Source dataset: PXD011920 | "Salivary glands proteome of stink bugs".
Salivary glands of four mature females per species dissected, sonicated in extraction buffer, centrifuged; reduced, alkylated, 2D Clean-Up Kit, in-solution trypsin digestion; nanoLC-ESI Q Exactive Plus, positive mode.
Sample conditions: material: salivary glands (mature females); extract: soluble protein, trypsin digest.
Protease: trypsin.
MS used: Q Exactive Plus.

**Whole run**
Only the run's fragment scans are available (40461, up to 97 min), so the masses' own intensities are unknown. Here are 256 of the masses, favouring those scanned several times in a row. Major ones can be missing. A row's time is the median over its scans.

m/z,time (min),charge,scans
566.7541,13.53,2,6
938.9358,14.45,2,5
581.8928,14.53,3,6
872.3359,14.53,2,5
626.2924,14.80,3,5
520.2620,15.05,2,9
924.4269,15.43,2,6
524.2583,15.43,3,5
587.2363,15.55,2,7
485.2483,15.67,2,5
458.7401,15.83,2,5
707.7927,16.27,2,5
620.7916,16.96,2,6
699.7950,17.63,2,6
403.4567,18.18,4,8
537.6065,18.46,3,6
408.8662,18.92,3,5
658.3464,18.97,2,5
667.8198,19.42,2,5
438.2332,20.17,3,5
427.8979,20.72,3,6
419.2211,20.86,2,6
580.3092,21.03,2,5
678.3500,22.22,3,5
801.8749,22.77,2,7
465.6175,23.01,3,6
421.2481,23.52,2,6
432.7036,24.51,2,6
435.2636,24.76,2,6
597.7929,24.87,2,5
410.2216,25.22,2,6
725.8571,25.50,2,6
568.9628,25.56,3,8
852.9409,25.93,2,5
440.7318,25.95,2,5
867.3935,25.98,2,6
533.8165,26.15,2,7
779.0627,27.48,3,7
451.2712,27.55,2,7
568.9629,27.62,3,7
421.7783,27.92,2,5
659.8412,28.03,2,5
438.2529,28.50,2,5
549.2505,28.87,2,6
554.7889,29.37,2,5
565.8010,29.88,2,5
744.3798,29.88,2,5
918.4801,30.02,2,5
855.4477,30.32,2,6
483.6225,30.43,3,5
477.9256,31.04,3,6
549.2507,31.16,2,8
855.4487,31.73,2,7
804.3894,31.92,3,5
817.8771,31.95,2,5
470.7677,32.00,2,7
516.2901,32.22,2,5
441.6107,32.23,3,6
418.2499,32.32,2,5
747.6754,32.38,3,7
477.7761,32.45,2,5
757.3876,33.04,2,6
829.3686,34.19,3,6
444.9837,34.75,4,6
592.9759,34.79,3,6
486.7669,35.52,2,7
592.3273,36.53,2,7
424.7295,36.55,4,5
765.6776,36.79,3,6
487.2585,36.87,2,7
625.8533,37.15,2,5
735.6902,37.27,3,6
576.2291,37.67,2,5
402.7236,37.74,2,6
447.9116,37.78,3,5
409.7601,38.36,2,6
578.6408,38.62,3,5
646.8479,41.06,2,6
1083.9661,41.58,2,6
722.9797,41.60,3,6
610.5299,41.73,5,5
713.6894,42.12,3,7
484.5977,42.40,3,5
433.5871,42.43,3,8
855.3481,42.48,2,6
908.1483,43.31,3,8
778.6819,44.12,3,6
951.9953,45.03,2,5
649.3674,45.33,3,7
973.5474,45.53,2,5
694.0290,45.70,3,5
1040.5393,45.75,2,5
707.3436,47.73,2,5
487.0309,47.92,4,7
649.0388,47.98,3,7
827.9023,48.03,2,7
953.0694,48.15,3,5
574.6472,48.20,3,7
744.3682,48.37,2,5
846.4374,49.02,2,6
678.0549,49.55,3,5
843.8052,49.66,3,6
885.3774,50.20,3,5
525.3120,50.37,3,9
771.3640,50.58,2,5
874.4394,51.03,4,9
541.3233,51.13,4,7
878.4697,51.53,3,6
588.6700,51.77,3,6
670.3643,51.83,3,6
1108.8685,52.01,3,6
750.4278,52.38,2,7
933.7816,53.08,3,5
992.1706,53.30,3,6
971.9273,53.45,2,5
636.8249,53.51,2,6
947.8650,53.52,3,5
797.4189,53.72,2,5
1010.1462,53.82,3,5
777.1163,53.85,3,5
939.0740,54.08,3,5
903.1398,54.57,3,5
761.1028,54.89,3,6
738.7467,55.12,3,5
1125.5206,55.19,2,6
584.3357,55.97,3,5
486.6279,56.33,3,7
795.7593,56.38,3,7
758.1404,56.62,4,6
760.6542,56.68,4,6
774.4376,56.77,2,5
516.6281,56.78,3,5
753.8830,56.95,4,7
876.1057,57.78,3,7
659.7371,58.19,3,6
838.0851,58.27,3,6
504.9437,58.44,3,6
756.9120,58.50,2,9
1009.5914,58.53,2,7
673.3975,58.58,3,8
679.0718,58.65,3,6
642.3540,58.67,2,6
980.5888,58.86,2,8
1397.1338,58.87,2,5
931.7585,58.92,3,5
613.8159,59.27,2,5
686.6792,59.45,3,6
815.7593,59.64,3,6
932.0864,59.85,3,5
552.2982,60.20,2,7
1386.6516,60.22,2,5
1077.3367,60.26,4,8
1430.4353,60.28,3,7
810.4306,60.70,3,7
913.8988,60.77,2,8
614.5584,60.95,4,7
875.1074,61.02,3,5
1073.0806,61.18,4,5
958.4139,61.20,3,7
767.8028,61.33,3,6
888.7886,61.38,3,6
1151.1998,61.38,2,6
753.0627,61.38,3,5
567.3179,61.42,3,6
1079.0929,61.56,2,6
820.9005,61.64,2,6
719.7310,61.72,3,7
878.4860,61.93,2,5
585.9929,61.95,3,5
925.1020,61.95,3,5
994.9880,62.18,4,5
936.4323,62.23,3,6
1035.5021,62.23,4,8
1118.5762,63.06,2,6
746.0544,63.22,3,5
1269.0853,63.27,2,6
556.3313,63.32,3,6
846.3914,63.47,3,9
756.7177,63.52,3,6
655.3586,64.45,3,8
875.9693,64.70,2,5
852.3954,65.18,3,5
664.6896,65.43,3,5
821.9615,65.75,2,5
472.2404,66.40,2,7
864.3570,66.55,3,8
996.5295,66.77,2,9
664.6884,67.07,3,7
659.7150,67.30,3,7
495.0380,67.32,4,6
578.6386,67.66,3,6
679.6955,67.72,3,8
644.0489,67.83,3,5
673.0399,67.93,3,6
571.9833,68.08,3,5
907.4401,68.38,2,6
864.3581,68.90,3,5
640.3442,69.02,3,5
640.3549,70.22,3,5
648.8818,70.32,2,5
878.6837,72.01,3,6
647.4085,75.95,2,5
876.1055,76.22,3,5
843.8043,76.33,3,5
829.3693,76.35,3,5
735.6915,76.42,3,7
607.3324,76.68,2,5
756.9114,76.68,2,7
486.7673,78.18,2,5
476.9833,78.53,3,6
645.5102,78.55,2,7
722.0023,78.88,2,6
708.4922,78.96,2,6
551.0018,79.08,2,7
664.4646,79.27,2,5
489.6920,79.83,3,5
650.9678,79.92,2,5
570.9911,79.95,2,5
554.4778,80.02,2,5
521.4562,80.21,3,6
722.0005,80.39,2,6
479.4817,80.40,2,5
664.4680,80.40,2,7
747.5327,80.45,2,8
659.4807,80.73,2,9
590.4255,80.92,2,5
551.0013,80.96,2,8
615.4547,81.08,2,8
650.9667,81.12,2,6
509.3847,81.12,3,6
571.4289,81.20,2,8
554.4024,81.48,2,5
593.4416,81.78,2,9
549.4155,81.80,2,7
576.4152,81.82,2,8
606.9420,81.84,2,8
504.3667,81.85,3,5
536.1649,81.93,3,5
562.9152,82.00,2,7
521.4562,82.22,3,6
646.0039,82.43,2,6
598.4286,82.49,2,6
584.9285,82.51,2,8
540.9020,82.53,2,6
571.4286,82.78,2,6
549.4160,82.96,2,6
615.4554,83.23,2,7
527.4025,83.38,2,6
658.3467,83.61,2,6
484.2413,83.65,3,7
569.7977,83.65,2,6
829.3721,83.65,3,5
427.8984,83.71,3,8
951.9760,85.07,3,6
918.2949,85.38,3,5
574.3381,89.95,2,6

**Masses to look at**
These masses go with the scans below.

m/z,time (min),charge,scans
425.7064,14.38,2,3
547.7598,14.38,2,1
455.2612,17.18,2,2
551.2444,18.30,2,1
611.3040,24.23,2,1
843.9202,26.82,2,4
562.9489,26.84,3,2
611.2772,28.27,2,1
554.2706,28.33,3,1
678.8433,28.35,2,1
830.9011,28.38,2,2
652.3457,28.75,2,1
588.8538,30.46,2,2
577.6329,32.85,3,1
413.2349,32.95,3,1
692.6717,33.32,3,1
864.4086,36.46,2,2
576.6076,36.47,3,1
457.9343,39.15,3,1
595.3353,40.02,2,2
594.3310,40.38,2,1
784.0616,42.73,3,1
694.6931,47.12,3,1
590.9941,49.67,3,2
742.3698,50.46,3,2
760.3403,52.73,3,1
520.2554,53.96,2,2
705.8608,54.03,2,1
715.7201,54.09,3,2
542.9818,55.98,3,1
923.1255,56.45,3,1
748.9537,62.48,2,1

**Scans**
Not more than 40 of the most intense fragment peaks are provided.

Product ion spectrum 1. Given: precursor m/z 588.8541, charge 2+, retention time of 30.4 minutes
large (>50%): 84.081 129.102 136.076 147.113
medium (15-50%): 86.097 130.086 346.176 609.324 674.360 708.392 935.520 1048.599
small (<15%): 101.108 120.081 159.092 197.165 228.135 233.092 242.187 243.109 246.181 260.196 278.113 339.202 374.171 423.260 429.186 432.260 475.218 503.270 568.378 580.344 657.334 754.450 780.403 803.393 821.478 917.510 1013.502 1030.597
Candidate peptides:
1) KINLVGEYIK, 0.99
Peak labels: imm(K-NH3) (84.081), imm(L/I) (86.097), a1 (101.108), y1-H2O (129.102), y1-NH3 (130.086), imm(Y) (136.076), y1 (147.113), int(IN) (228.135), b2 (242.187), y2 (260.196), b3-NH3 (339.202), y3 (423.260), b5 (568.378), precursor-NH3 2+ (580.344), y5 (609.324), y6 (708.392), b7 (754.450), y7 (821.478), b8 (917.510), y8 (935.520), b9 (1030.597), y9 (1048.599)

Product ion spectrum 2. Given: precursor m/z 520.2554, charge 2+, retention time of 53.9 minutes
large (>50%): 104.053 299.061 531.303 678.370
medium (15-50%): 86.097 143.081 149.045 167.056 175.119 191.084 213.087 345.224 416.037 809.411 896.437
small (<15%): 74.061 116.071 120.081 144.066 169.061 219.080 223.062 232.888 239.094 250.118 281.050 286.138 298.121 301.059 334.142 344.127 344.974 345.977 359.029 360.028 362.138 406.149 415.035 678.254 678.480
Candidate peptides:
1) (+42.01)-TSMFWGLR, 0.99
Peak labels: imm(T) (74.061), imm(L/I) (86.097), imm(M) (104.053), a1 (116.071), imm(F) (120.081), b1 (144.066), y1 (175.119), int(SM-CO) (191.084), b2-H2O (213.087), int(SM) (219.080), a3 (334.142), b3-H2O (344.127), y3 (345.224), b3 (362.138), y4 (531.303), y5 (678.370), y6 (809.411), y7 (896.437)

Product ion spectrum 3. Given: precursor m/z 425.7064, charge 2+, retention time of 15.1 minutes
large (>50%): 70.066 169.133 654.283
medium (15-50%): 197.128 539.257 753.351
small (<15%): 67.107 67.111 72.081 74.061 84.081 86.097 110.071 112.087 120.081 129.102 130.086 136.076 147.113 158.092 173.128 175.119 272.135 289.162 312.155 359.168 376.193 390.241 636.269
Candidate peptides:
1) PVDYSGGR, 0.99
Peak labels: imm(P) (70.066), imm(V) (72.081), imm(R-NH3) (112.087), imm(Y) (136.076), y1-NH3 (158.092), a2 (169.133), y1 (175.119), b2 (197.128), y3-NH3 (272.135), y3 (289.162), b3 (312.155), y4-NH3 (359.168), y4 (376.193), y5 (539.257), y6-H2O (636.269), y6 (654.283), y7 (753.351)

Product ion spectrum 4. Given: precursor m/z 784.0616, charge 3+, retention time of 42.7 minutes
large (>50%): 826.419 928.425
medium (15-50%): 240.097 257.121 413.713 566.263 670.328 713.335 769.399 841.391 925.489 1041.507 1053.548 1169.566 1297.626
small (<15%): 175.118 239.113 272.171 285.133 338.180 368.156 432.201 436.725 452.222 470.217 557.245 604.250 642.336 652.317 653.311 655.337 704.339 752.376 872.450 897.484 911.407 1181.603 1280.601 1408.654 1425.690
Candidate peptides:
1) HFANSLVGVQQQLSQFNNYR, 0.99
Peak labels: y1 (175.118), int(QQ) (257.121), b2 (285.133), y2 (338.180), b8 2+ (413.713), y3 (452.222), b4 (470.217), b5 (557.245), y4 (566.263), a6 (642.336), b6-H2O (652.317), b6-NH3 (653.311), b12 2+ (655.337), b6 (670.328), y11-H2O 2+ (704.339), y5 (713.335), b7-NH3 (752.376), b7 (769.399), b8 (826.419), y6 (841.391), y7-NH3 (911.407), b9 (925.489), y7 (928.425), y8 (1041.507), b10 (1053.548), y9 (1169.566), b11 (1181.603), y10-NH3 (1280.601), y10 (1297.626), y11-NH3 (1408.654), y11 (1425.690)

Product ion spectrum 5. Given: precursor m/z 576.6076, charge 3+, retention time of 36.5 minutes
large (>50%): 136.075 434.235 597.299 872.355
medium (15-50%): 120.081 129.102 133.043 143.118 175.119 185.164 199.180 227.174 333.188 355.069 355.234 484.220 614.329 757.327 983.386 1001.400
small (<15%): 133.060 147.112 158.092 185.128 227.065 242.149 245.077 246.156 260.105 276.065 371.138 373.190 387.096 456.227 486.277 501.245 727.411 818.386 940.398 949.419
Candidate peptides:
1) LLQMAGIEDC(+57.02)YTSAR, 0.99
Peak labels: imm(C(cam)) (133.043), imm(Y) (136.075), y1-NH3 (158.092), y1 (175.119), a2 (199.180), int(ED-H2O) (227.065), b2 (227.174), int(LQ) (242.149), int(ED) (245.077), y2 (246.156), int(QM) (260.105), int(DC(+57.02)) (276.065), y3 (333.188), b3 (355.234), int(LQM) (373.190), y4 (434.235), b4 (486.277), y5 (597.299), b6 (614.329), b7 (727.411), y6 (757.327), y7 (872.355), y8-H2O (983.386), y8 (1001.400)

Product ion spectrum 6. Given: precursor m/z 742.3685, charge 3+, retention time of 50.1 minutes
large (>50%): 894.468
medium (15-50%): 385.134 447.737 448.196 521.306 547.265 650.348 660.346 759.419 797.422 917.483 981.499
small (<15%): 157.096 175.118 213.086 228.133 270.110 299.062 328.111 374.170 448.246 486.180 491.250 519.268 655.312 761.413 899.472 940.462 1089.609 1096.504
Candidate peptides:
1) YFHVIVTGPDDSPFEGGLFK, 0.99
Peak labels: int(PD) (213.086), int(GGL) (228.133), int(GPD) (270.110), int(PDD) (328.111), int(PFE) (374.170), int(GPDD) (385.134), y8 2+ (447.737), b3 (448.196), y9 2+ (491.250), a4 (519.268), y5 (521.306), b4 (547.265), y6 (650.348), b5 (660.346), b6 (759.419), y7 (797.422), y8 (894.468), b8-H2O (899.472), b8 (917.483), y9 (981.499)

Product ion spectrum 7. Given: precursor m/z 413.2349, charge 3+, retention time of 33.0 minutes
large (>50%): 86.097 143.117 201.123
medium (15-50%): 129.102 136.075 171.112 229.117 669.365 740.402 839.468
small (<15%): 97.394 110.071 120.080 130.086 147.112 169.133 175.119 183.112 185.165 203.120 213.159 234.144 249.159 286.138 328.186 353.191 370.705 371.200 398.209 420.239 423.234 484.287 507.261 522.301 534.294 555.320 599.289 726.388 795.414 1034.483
Candidate peptides:
1) GLDIVANALHSK, 0.99
Peak labels: imm(L/I) (86.097), imm(H) (110.071), y1-H2O (129.102), y1-NH3 (130.086), a2 (143.117), y1 (147.112), b2 (171.112), int(IV-CO) (185.165), int(LD-CO) (201.123), int(IV) (213.159), int(LD) (229.117), y2 (234.144), b3 (286.138), int(DIV) (328.186), y3-H2O (353.191), y7 2+ (370.705), y3 (371.200), y8 2+ (420.239), y4 (484.287), y10 2+ (534.294), y5 (555.320), y6 (669.365), y7 (740.402), y8 (839.468)

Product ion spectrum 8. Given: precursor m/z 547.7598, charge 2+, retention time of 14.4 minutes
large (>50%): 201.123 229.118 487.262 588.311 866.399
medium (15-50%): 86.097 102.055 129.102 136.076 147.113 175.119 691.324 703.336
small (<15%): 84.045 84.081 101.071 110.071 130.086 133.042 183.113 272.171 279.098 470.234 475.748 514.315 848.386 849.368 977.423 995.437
Candidate peptides:
1) VEYDTPTNR, 0.99
Peak labels: imm(E-H2O) (84.045), imm(E) (102.055), imm(Y) (136.076), y1 (175.119), a2 (201.123), b2 (229.118), int(YD) (279.098), y4-NH3 (470.234), y4 (487.262), y5 (588.311), y6 (703.336), y7-H2O (848.386), y7-NH3 (849.368), y7 (866.399), y8-H2O (977.423), y8 (995.437)

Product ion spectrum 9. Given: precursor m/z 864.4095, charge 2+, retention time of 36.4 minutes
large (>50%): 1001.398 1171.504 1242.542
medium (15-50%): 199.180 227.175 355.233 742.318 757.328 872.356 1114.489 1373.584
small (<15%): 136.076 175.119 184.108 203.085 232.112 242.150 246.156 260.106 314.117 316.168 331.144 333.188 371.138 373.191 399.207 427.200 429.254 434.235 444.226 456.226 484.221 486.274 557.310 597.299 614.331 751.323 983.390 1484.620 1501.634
The same neutral mass as scan 5, at another charge and at about the same time. Shared peaks include that scan's y1, y2, y3, y4, y5, y6, y7 and y8.
Candidate peptides:
1) LLQMAGIEDC(+57.02)YTSAR, 0.99
Peak labels: imm(Y) (136.076), y1 (175.119), a2 (199.180), int(MA) (203.085), b2 (227.175), int(QM-CO) (232.112), int(LQ) (242.150), y2 (246.156), int(QM) (260.106), int(QMA) (331.144), y3 (333.188), b3 (355.233), int(LQM) (373.191), y4 (434.235), int(LQMA) (444.226), b4 (486.274), b5 (557.310), y5 (597.299), b6 (614.331), y13-H2O 2+ (742.318), y13 2+ (751.323), y6 (757.328), y7 (872.356), y8-H2O (983.390), y8 (1001.398), y9 (1114.489), y10 (1171.504), y11 (1242.542), y12 (1373.584), y13-NH3 (1484.620), y13 (1501.634)

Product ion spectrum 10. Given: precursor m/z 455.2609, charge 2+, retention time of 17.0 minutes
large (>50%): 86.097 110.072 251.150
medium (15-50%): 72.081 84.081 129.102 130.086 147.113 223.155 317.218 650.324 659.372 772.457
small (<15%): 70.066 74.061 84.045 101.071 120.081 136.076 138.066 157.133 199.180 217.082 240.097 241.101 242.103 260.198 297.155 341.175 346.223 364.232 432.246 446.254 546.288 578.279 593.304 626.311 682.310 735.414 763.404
Candidate peptides:
1) HLIDNVAK, 0.95
Peak labels: imm(V) (72.081), imm(K-NH3) (84.081), imm(L/I) (86.097), imm(H) (110.072), y1-H2O (129.102), y1-NH3 (130.086), y1 (147.113), a2 (223.155), b2 (251.150), b5 2+ (297.155), y3 (317.218), b3-H2O (346.223), b3 (364.232), precursor-H2O 2+ (446.254), y5 (546.288), b5 (593.304), y6 (659.372), a7 (735.414), b7 (763.404), y7 (772.457)

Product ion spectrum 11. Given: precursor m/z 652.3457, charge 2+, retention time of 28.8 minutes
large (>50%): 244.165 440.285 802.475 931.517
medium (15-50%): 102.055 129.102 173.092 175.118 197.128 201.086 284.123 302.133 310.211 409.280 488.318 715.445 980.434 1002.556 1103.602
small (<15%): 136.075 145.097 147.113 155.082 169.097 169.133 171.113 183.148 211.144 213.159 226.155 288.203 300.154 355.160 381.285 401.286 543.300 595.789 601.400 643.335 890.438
Candidate peptides:
1) AETAESNLSLIR, 0.99
Peak labels: imm(E) (102.055), a2 (173.092), y1 (175.118), b2 (201.086), b3-H2O (284.123), y2 (288.203), b3 (302.133), b4-H2O (355.160), y3 (401.286), y4 (488.318), y10-H2O 2+ (543.300), y5 (601.400), precursor-H2O 2+ (643.335), y6 (715.445), y7 (802.475), y8 (931.517), y9 (1002.556), y10 (1103.602)

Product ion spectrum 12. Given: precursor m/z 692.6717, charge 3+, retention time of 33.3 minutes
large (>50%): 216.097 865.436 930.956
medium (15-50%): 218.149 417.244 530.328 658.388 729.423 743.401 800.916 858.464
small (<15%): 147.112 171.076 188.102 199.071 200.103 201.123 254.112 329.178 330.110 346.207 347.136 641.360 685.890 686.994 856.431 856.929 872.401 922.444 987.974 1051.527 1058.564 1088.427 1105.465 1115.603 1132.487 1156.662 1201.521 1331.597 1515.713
Candidate peptides:
1) TNMEDDRVGSLEAQLAQAK, 0.99
Peak labels: y1 (147.112), a2 (188.102), b2-NH3 (199.071), int(AQ) (200.103), y2-NH3 (201.123), b2 (216.097), y2 (218.149), y3-NH3 (329.178), b3-NH3 (330.110), y3 (346.207), b3 (347.136), y4 (417.244), y5 (530.328), y6-NH3 (641.360), y6 (658.388), y13 2+ (685.890), precursor-NH3 3+ (686.994), y7 (729.423), y14 2+ (743.401), y15 2+ (800.916), y16-H2O 2+ (856.431), y16-NH3 2+ (856.929), y8 (858.464), y16 2+ (865.436), y17-NH3 2+ (922.444), y17 2+ (930.956), y18 2+ (987.974), b10-NH3 (1088.427), y11 (1115.603), b11-NH3 (1201.521)

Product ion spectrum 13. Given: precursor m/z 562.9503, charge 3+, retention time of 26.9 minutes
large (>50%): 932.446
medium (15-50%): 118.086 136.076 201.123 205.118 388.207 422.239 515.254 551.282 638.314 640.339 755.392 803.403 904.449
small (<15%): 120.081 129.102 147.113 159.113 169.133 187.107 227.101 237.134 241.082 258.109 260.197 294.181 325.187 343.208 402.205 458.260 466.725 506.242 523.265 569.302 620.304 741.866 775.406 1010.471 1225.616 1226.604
Candidate peptides:
1) VSRPEAYEPPVQESV, 0.99
Peak labels: y1 (118.086), imm(Y) (136.076), a2 (159.113), b2 (187.107), y2 (205.118), int(PE) (227.101), int(QE) (258.109), int(PPV) (294.181), int(PVQ) (325.187), b3 (343.208), b7 2+ (402.205), int(PPVQ) (422.239), b8 2+ (466.725), b9-H2O 2+ (506.242), b9 2+ (515.254), int(PPVQE) (551.282), b5 (569.302), int(PPVQES) (638.314), b6 (640.339), b13 2+ (741.866), y7 (755.392), a7 (775.406), b7 (803.403), a8 (904.449), b8 (932.446), b11 (1225.616)

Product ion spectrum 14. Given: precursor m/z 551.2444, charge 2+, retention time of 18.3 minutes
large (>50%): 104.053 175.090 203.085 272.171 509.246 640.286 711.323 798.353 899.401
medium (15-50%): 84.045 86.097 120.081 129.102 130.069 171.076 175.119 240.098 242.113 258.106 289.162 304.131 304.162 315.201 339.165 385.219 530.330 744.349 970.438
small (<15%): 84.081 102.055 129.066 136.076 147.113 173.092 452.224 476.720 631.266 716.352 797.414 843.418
Candidate peptides:
1) MATSAMGYGGR, 0.99
Peak labels: imm(M) (104.053), imm(Y) (136.076), int(AT) (173.092), a2 (175.090), y1 (175.119), b2 (203.085), y3 (289.162), b3 (304.131), y4 (452.224), y10-H2O 2+ (476.720), y5 (509.246), y6 (640.286), y7 (711.323), y8 (798.353), y9 (899.401), y10 (970.438)

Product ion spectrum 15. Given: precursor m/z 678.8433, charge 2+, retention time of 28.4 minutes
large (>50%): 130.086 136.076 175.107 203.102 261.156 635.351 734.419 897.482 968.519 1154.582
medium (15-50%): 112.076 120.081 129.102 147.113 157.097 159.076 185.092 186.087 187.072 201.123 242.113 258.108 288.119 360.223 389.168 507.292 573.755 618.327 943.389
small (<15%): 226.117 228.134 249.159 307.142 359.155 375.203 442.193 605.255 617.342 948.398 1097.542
Candidate peptides:
1) TTGEAYVQFVNK, 0.99
Peak labels: imm(F) (120.081), y1-H2O (129.102), y1-NH3 (130.086), imm(Y) (136.076), y1 (147.113), int(TG) (159.076), a2 (175.107), b2-H2O (185.092), int(GE) (187.072), b2 (203.102), int(VQ) (228.134), b3-H2O (242.113), int(GEA) (258.108), y2 (261.156), int(TGE) (288.119), int(TGEA) (359.155), y3 (360.223), int(VQF) (375.203), b4 (389.168), b5-H2O (442.193), y4 (507.292), b6-H2O (605.255), y5-NH3 (618.327), y5 (635.351), y6 (734.419), y7 (897.482), y8 (968.519), y10 (1154.582)

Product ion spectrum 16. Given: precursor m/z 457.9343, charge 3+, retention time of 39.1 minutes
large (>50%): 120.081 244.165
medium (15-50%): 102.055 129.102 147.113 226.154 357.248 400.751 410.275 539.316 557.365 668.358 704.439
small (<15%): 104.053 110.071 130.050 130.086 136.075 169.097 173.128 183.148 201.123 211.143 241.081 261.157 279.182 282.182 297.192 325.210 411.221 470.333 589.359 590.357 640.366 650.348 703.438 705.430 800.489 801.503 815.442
Candidate peptides:
1) KPAIEEFSLLPK, 0.99
Peak labels: imm(E) (102.055), imm(F) (120.081), y1-H2O (129.102), y1-NH3 (130.086), y1 (147.113), int(PA) (169.097), int(SL-CO) (173.128), int(LP-CO) (183.148), int(SL) (201.123), int(LP) (211.143), b2 (226.154), y2 (244.165), b5-H2O 2+ (261.157), y5 2+ (279.182), int(PAI) (282.182), b3 (297.192), y3 (357.248), b4 (410.275), int(PAIE) (411.221), y4 (470.333), b5 (539.316), y5 (557.365), a6 (640.366), b6-H2O (650.348), b6 (668.358), y6 (704.439)

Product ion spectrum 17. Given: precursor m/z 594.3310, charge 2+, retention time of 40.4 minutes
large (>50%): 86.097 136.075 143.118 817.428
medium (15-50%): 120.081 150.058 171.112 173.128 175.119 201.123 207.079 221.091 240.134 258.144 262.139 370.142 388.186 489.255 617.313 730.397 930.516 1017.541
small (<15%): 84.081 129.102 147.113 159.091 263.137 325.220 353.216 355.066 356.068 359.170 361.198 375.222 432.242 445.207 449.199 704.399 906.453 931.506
Candidate peptides:
1) GISLSLQQWR, 0.99
Peak labels: imm(L/I) (86.097), a2 (143.118), imm(W) (159.091), b2 (171.112), int(IS-CO) (173.128), y1 (175.119), int(IS) (201.123), b3-H2O (240.134), b3 (258.144), b4-H2O (353.216), y2 (361.198), y3 (489.255), y4 (617.313), y5 (730.397), y6 (817.428), y7 (930.516), y8 (1017.541)

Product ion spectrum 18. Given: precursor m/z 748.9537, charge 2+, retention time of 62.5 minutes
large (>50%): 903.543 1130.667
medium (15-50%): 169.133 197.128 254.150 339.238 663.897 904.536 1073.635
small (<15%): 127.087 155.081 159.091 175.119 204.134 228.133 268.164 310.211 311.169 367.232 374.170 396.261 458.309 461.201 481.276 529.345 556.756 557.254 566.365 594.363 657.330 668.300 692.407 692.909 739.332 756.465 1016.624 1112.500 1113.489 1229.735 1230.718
Candidate peptides:
1) LGPVGGIFNLAAVLR, 0.50
2) IGPVGGIFNLAAVLR, 0.50
Mass alone cannot separate the I and L versions.
Peak labels for the leading candidate: int(GP-CO) (127.087), int(GP) (155.081), int(PV-CO) (169.133), y1 (175.119), int(PV) (197.128), int(NL) (228.133), int(GPV) (254.150), b3 (268.164), int(GPVG) (311.169), a4 (339.238), b4 (367.232), y4 (458.309), b6 (481.276), y5 (529.345), a7 (566.365), b7 (594.363), y13 2+ (663.897), y14 2+ (692.407), y14 2+ isotope (692.909), y7 (756.465), y8 (903.543), y9 (1016.624), y10 (1073.635), y11 (1130.667), y12 (1229.735)

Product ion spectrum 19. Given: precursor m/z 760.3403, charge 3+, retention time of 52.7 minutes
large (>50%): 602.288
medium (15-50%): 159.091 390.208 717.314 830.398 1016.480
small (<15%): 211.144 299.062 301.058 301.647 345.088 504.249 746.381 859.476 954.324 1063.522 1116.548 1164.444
Candidate peptides:
1) DSC(+57.02)FQDSGGPLVWLDPDTNR, 0.90
Peak labels: imm(W) (159.091), int(PL) (211.144), y5 2+ (301.647), b3-H2O (345.088), y3 (390.208), y5 (602.288), y6 (717.314), y7 (830.398), b9 (954.324), y8 (1016.480)

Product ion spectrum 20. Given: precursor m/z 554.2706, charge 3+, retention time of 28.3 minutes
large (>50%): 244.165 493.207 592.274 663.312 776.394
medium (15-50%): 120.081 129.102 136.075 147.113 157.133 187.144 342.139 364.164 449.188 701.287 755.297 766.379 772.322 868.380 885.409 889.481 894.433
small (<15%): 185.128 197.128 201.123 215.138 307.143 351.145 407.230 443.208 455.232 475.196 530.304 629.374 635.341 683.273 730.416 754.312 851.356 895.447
Candidate peptides:
1) NQNENTALLAVEGC(+57.02)K, 0.99
Peak labels: y1-H2O (129.102), y1 (147.113), int(AL-CO) (157.133), int(AL) (185.128), y2 (307.143), y3 (364.164), y4-H2O (475.196), y4 (493.207), y5 (592.274), y6 (663.312), b6-H2O (683.273), b6 (701.287), b7-H2O (754.312), b7-NH3 (755.297), b7 (772.322), y7 (776.394), b8-NH3 (868.380), b8 (885.409), y8 (889.481)

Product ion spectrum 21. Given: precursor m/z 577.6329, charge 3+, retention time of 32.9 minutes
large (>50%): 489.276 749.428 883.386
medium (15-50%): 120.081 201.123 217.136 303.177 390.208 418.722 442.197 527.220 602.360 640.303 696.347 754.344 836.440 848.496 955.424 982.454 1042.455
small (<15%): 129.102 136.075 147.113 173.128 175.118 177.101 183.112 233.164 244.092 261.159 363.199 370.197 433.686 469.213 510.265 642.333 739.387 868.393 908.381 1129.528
Candidate peptides:
1) HSTSNLNEVFIVSGAR, 0.99
Peak labels: imm(F) (120.081), y1 (175.118), int(FI-CO) (233.164), int(NE) (244.092), int(FI) (261.159), y3 (303.177), y4 (390.208), b8-NH3 2+ (433.686), b8 2+ (442.197), y5 (489.276), b5 (527.220), y6 (602.360), b6 (640.303), y7 (749.428), b7 (754.344), y8 (848.496), b8 (883.386), b9 (982.454), b10 (1129.528)

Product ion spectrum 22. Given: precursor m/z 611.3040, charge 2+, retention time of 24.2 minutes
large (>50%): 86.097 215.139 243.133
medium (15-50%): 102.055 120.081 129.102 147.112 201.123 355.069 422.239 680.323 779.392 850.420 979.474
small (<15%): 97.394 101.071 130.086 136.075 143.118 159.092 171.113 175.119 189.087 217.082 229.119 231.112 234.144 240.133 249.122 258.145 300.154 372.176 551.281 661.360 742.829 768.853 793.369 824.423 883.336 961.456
Candidate peptides:
1) LEEAVEEFQK, 0.99
Peak labels: imm(L/I) (86.097), imm(Q) (101.071), imm(E) (102.055), imm(F) (120.081), y1-H2O (129.102), y1-NH3 (130.086), int(AV-CO) (143.118), y1 (147.112), int(AV) (171.113), int(VE-CO) (201.123), a2 (215.139), int(VE) (229.119), b2 (243.133), y2-NH3 (258.145), int(EAV) (300.154), b3 (372.176), y3 (422.239), y4 (551.281), y5 (680.323), y6 (779.392), y8-H2O (961.456), y8 (979.474)

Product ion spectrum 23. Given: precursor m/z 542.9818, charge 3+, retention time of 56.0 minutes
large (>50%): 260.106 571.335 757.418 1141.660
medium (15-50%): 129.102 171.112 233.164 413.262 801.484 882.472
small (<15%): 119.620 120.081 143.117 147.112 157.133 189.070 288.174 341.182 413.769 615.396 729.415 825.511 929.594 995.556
Candidate peptides:
1) LGMAIPDKWIELLK, 0.99
Peak labels: y1-H2O (129.102), a2 (143.117), y1 (147.112), b2 (171.112), int(GM) (189.070), int(GMA) (260.106), int(PDK) (341.182), y9 2+ (571.335), y5 (615.396), y13 2+ (757.418), y6 (801.484), y7 (929.594), y9 (1141.660)

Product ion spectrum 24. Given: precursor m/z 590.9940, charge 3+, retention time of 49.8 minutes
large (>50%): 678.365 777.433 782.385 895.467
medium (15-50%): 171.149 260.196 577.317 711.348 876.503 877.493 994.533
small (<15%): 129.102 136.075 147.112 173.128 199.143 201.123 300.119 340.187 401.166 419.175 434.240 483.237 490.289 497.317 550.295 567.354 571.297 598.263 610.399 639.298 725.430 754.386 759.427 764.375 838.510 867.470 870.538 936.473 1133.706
Candidate peptides: no reliable match

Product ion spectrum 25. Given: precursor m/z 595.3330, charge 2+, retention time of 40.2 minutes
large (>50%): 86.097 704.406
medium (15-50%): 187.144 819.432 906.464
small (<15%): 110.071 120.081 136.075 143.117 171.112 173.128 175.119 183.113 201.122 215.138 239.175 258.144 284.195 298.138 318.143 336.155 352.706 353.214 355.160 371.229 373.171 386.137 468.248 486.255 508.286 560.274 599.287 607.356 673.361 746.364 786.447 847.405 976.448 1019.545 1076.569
Candidate peptides:
1) LGISDPVSFVR, 0.99
Peak labels: imm(L/I) (86.097), imm(F) (120.081), a2 (143.117), b2 (171.112), int(IS-CO) (173.128), y1 (175.119), int(IS-H2O) (183.113), int(IS) (201.122), int(GIS) (258.144), b3 (284.195), y6 2+ (352.706), b4-H2O (353.214), b4 (371.229), int(GISD) (373.171), b5-H2O (468.248), b5 (486.255), y4 (508.286), y5 (607.356), y6 (704.406), y7 (819.432), y8 (906.464), y9 (1019.545), y10 (1076.569)

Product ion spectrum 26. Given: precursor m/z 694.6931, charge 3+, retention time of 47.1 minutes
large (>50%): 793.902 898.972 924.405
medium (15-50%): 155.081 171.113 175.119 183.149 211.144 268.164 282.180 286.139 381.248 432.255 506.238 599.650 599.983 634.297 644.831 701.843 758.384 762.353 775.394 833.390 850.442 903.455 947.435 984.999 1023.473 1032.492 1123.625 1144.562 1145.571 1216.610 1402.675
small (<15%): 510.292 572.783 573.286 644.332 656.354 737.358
Candidate peptides:
1) LGDPLAIDAAIEQEVDKER, 0.99
Peak labels: b2 (171.113), y1 (175.119), int(PL-CO) (183.149), int(PL) (211.144), int(PLA) (282.180), b3 (286.139), y3 (432.255), int(PLAID) (510.292), y9 2+ (573.286), y16 3+ (599.650), y16 3+ isotope (599.983), y11 2+ (644.332), y11 2+ isotope (644.831), y12 2+ (701.843), y13 2+ (758.384), y6 (775.394), y14 2+ (793.902), y15 2+ (850.442), y16 2+ (898.972), y7 (903.455), y18 2+ (984.999), y8 (1032.492), y9 (1145.571), y10 (1216.610), y12 (1402.675)

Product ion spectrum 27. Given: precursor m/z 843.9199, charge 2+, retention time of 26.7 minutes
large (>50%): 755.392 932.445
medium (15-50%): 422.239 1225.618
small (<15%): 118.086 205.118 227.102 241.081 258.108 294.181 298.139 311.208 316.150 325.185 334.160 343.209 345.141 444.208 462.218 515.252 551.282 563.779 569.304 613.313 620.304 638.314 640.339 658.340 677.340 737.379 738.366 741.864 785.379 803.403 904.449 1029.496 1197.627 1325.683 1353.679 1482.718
Same neutral mass as scan 13, in a different charge state and at about the same time. Shared peaks include that scan's b7, b8, b9 2+, b11, b13 2+, y1, y2 and y7.
Candidate peptides:
1) VSRPEAYEPPVQESV, 0.99
Peak labels: y1 (118.086), y2 (205.118), int(PE) (227.102), int(QE) (258.108), int(PPV) (294.181), int(PEA) (298.139), y3-H2O (316.150), int(PVQ) (325.185), y3 (334.160), b3 (343.209), int(QES) (345.141), int(PPVQ) (422.239), y4-H2O (444.208), y4 (462.218), b9 2+ (515.252), int(PPVQE) (551.282), b10 2+ (563.779), b5 (569.304), b11 2+ (613.313), int(PPVQES) (638.314), b6 (640.339), y6 (658.340), b12 2+ (677.340), y7-H2O (737.379), y7-NH3 (738.366), b13 2+ (741.864), y7 (755.392), b14 2+ (785.379), b7 (803.403), a8 (904.449), b8 (932.445), b9 (1029.496), a11 (1197.627), b11 (1225.618), a12 (1325.683), b12 (1353.679), b13 (1482.718)

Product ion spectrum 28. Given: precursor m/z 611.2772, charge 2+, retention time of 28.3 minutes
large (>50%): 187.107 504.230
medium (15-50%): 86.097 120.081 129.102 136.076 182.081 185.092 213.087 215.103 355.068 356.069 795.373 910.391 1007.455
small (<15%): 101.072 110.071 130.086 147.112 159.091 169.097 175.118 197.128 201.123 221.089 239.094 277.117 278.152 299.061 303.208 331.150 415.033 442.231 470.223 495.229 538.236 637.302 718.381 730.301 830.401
Candidate peptides:
1) DVPDSAVMEMK, 0.99
Peak labels: y1-H2O (129.102), y1-NH3 (130.086), y1 (147.112), int(PD-CO) (185.092), a2 (187.107), int(VP) (197.128), int(PD) (213.087), b2 (215.103), y2 (278.152), int(PDSAV) (470.223), y9-H2O 2+ (495.229), y9 2+ (504.230), y4 (538.236), y5 (637.302), y7 (795.373), y8 (910.391), y9 (1007.455)

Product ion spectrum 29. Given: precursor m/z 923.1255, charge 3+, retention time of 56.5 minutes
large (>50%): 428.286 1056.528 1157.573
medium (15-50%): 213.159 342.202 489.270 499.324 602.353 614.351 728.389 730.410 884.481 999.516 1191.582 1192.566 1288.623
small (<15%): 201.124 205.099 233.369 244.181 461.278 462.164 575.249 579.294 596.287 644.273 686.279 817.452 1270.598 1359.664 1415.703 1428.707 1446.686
Candidate peptides:
1) IVEFLQGYDEITAMTGDGVNDAPALK, 0.98
Peak labels: b2 (213.159), b3 (342.202), y4 (428.286), a4 (461.278), b4 (489.270), y5 (499.324), y12 2+ (579.294), b5 (602.353), y6 (614.351), y7 (728.389), b6 (730.410), y9 (884.481), y10 (999.516), y11 (1056.528), y12 (1157.573), y13-H2O (1270.598), y13 (1288.623), y14 (1359.664)

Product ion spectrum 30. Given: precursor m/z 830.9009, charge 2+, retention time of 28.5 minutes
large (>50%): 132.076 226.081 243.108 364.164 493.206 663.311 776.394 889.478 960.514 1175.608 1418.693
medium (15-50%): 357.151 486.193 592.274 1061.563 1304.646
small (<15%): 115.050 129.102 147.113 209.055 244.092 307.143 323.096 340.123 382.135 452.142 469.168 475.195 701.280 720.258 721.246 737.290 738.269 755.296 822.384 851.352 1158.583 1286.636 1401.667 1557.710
The same neutral mass as scan 20, in a different charge state and at about the same time. Recurring here: scan 20's y1, y2, y3, y4, y5, y6, y7 and y8.
Candidate peptides:
1) NQNENTALLAVEGC(+57.02)K, 0.99
Peak labels: y1-H2O (129.102), y1 (147.113), b2-NH3 (226.081), b2 (243.108), int(NE) (244.092), y2 (307.143), b3-NH3 (340.123), b3 (357.151), y3 (364.164), b4-NH3 (469.168), y4-H2O (475.195), b4 (486.193), y4 (493.206), y5 (592.274), y6 (663.311), b6 (701.280), b7-NH3 (755.296), y7 (776.394), precursor-NH3 2+ (822.384), y8 (889.478), y9 (960.514), y10 (1061.563), y11-NH3 (1158.583), y11 (1175.608), y12-H2O (1286.636), y12 (1304.646), y13-NH3 (1401.667), y13 (1418.693)

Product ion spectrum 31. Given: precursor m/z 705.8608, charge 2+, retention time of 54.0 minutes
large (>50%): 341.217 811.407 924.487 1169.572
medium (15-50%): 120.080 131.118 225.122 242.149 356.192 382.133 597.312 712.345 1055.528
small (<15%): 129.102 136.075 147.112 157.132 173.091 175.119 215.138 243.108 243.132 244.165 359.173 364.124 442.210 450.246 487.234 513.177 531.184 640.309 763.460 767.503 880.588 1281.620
Candidate peptides:
1) IQNMLVDFFQR, 0.99
Peak labels: imm(F) (120.080), y1 (175.119), b2-NH3 (225.122), b2 (242.149), int(QN) (243.108), b3 (356.192), int(NML) (359.173), y3 (450.246), b4 (487.234), y4 (597.312), y10-H2O 2+ (640.309), y5 (712.345), y6 (811.407), y7 (924.487), y8 (1055.528), y9 (1169.572)

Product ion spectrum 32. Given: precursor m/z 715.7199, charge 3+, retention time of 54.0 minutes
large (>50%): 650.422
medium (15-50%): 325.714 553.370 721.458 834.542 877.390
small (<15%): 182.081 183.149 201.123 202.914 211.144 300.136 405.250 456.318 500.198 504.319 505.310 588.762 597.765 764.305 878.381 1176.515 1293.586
Candidate peptides:
1) GPESETYTFPTVIAPPPLVK at M+2, 0.90
Peak labels: int(PL-CO) (183.149), int(TV) (201.123), int(PL) (211.144), y6 2+ (325.714), int(PPPL) (405.250), y4 (456.318), b5 (500.198), int(PPPLV) (504.319), y5 (553.370), y6 (650.422), y7 (721.458), b7 (764.305), y8 (834.542)

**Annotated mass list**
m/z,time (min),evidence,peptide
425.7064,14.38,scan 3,PVDYSGGR
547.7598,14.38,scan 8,VEYDTPTNR
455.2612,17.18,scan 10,HLIDNVAK
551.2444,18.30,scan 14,MATSAMGYGGR
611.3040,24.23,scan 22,LEEAVEEFQK
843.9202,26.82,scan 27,VSRPEAYEPPVQESV
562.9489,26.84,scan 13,VSRPEAYEPPVQESV
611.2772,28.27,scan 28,DVPDSAVMEMK
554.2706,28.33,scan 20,NQNENTALLAVEGC(+57.02)K
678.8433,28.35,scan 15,TTGEAYVQFVNK
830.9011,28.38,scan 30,NQNENTALLAVEGC(+57.02)K
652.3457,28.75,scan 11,AETAESNLSLIR
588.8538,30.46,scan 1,KINLVGEYIK
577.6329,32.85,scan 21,HSTSNLNEVFIVSGAR
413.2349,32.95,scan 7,GLDIVANALHSK
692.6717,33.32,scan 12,TNMEDDRVGSLEAQLAQAK
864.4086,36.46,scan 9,LLQMAGIEDC(+57.02)YTSAR
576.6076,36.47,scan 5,LLQMAGIEDC(+57.02)YTSAR
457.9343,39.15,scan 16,KPAIEEFSLLPK
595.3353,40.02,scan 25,LGISDPVSFVR
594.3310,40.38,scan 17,GISLSLQQWR
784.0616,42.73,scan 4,HFANSLVGVQQQLSQFNNYR
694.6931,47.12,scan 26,LGDPLAIDAAIEQEVDKER
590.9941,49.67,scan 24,unassigned
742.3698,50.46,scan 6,YFHVIVTGPDDSPFEGGLFK
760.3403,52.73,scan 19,DSC(+57.02)FQDSGGPLVWLDPDTNR
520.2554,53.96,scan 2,(+42.01)-TSMFWGLR
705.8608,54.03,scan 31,IQNMLVDFFQR
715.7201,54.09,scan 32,GPESETYTFPTVIAPPPLVK at M+2
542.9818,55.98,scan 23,LGMAIPDKWIELLK
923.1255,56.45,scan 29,IVEFLQGYDEITAMTGDGVNDAPALK
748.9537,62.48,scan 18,LGPVGGIFNLAAVLR (I or L uncertain)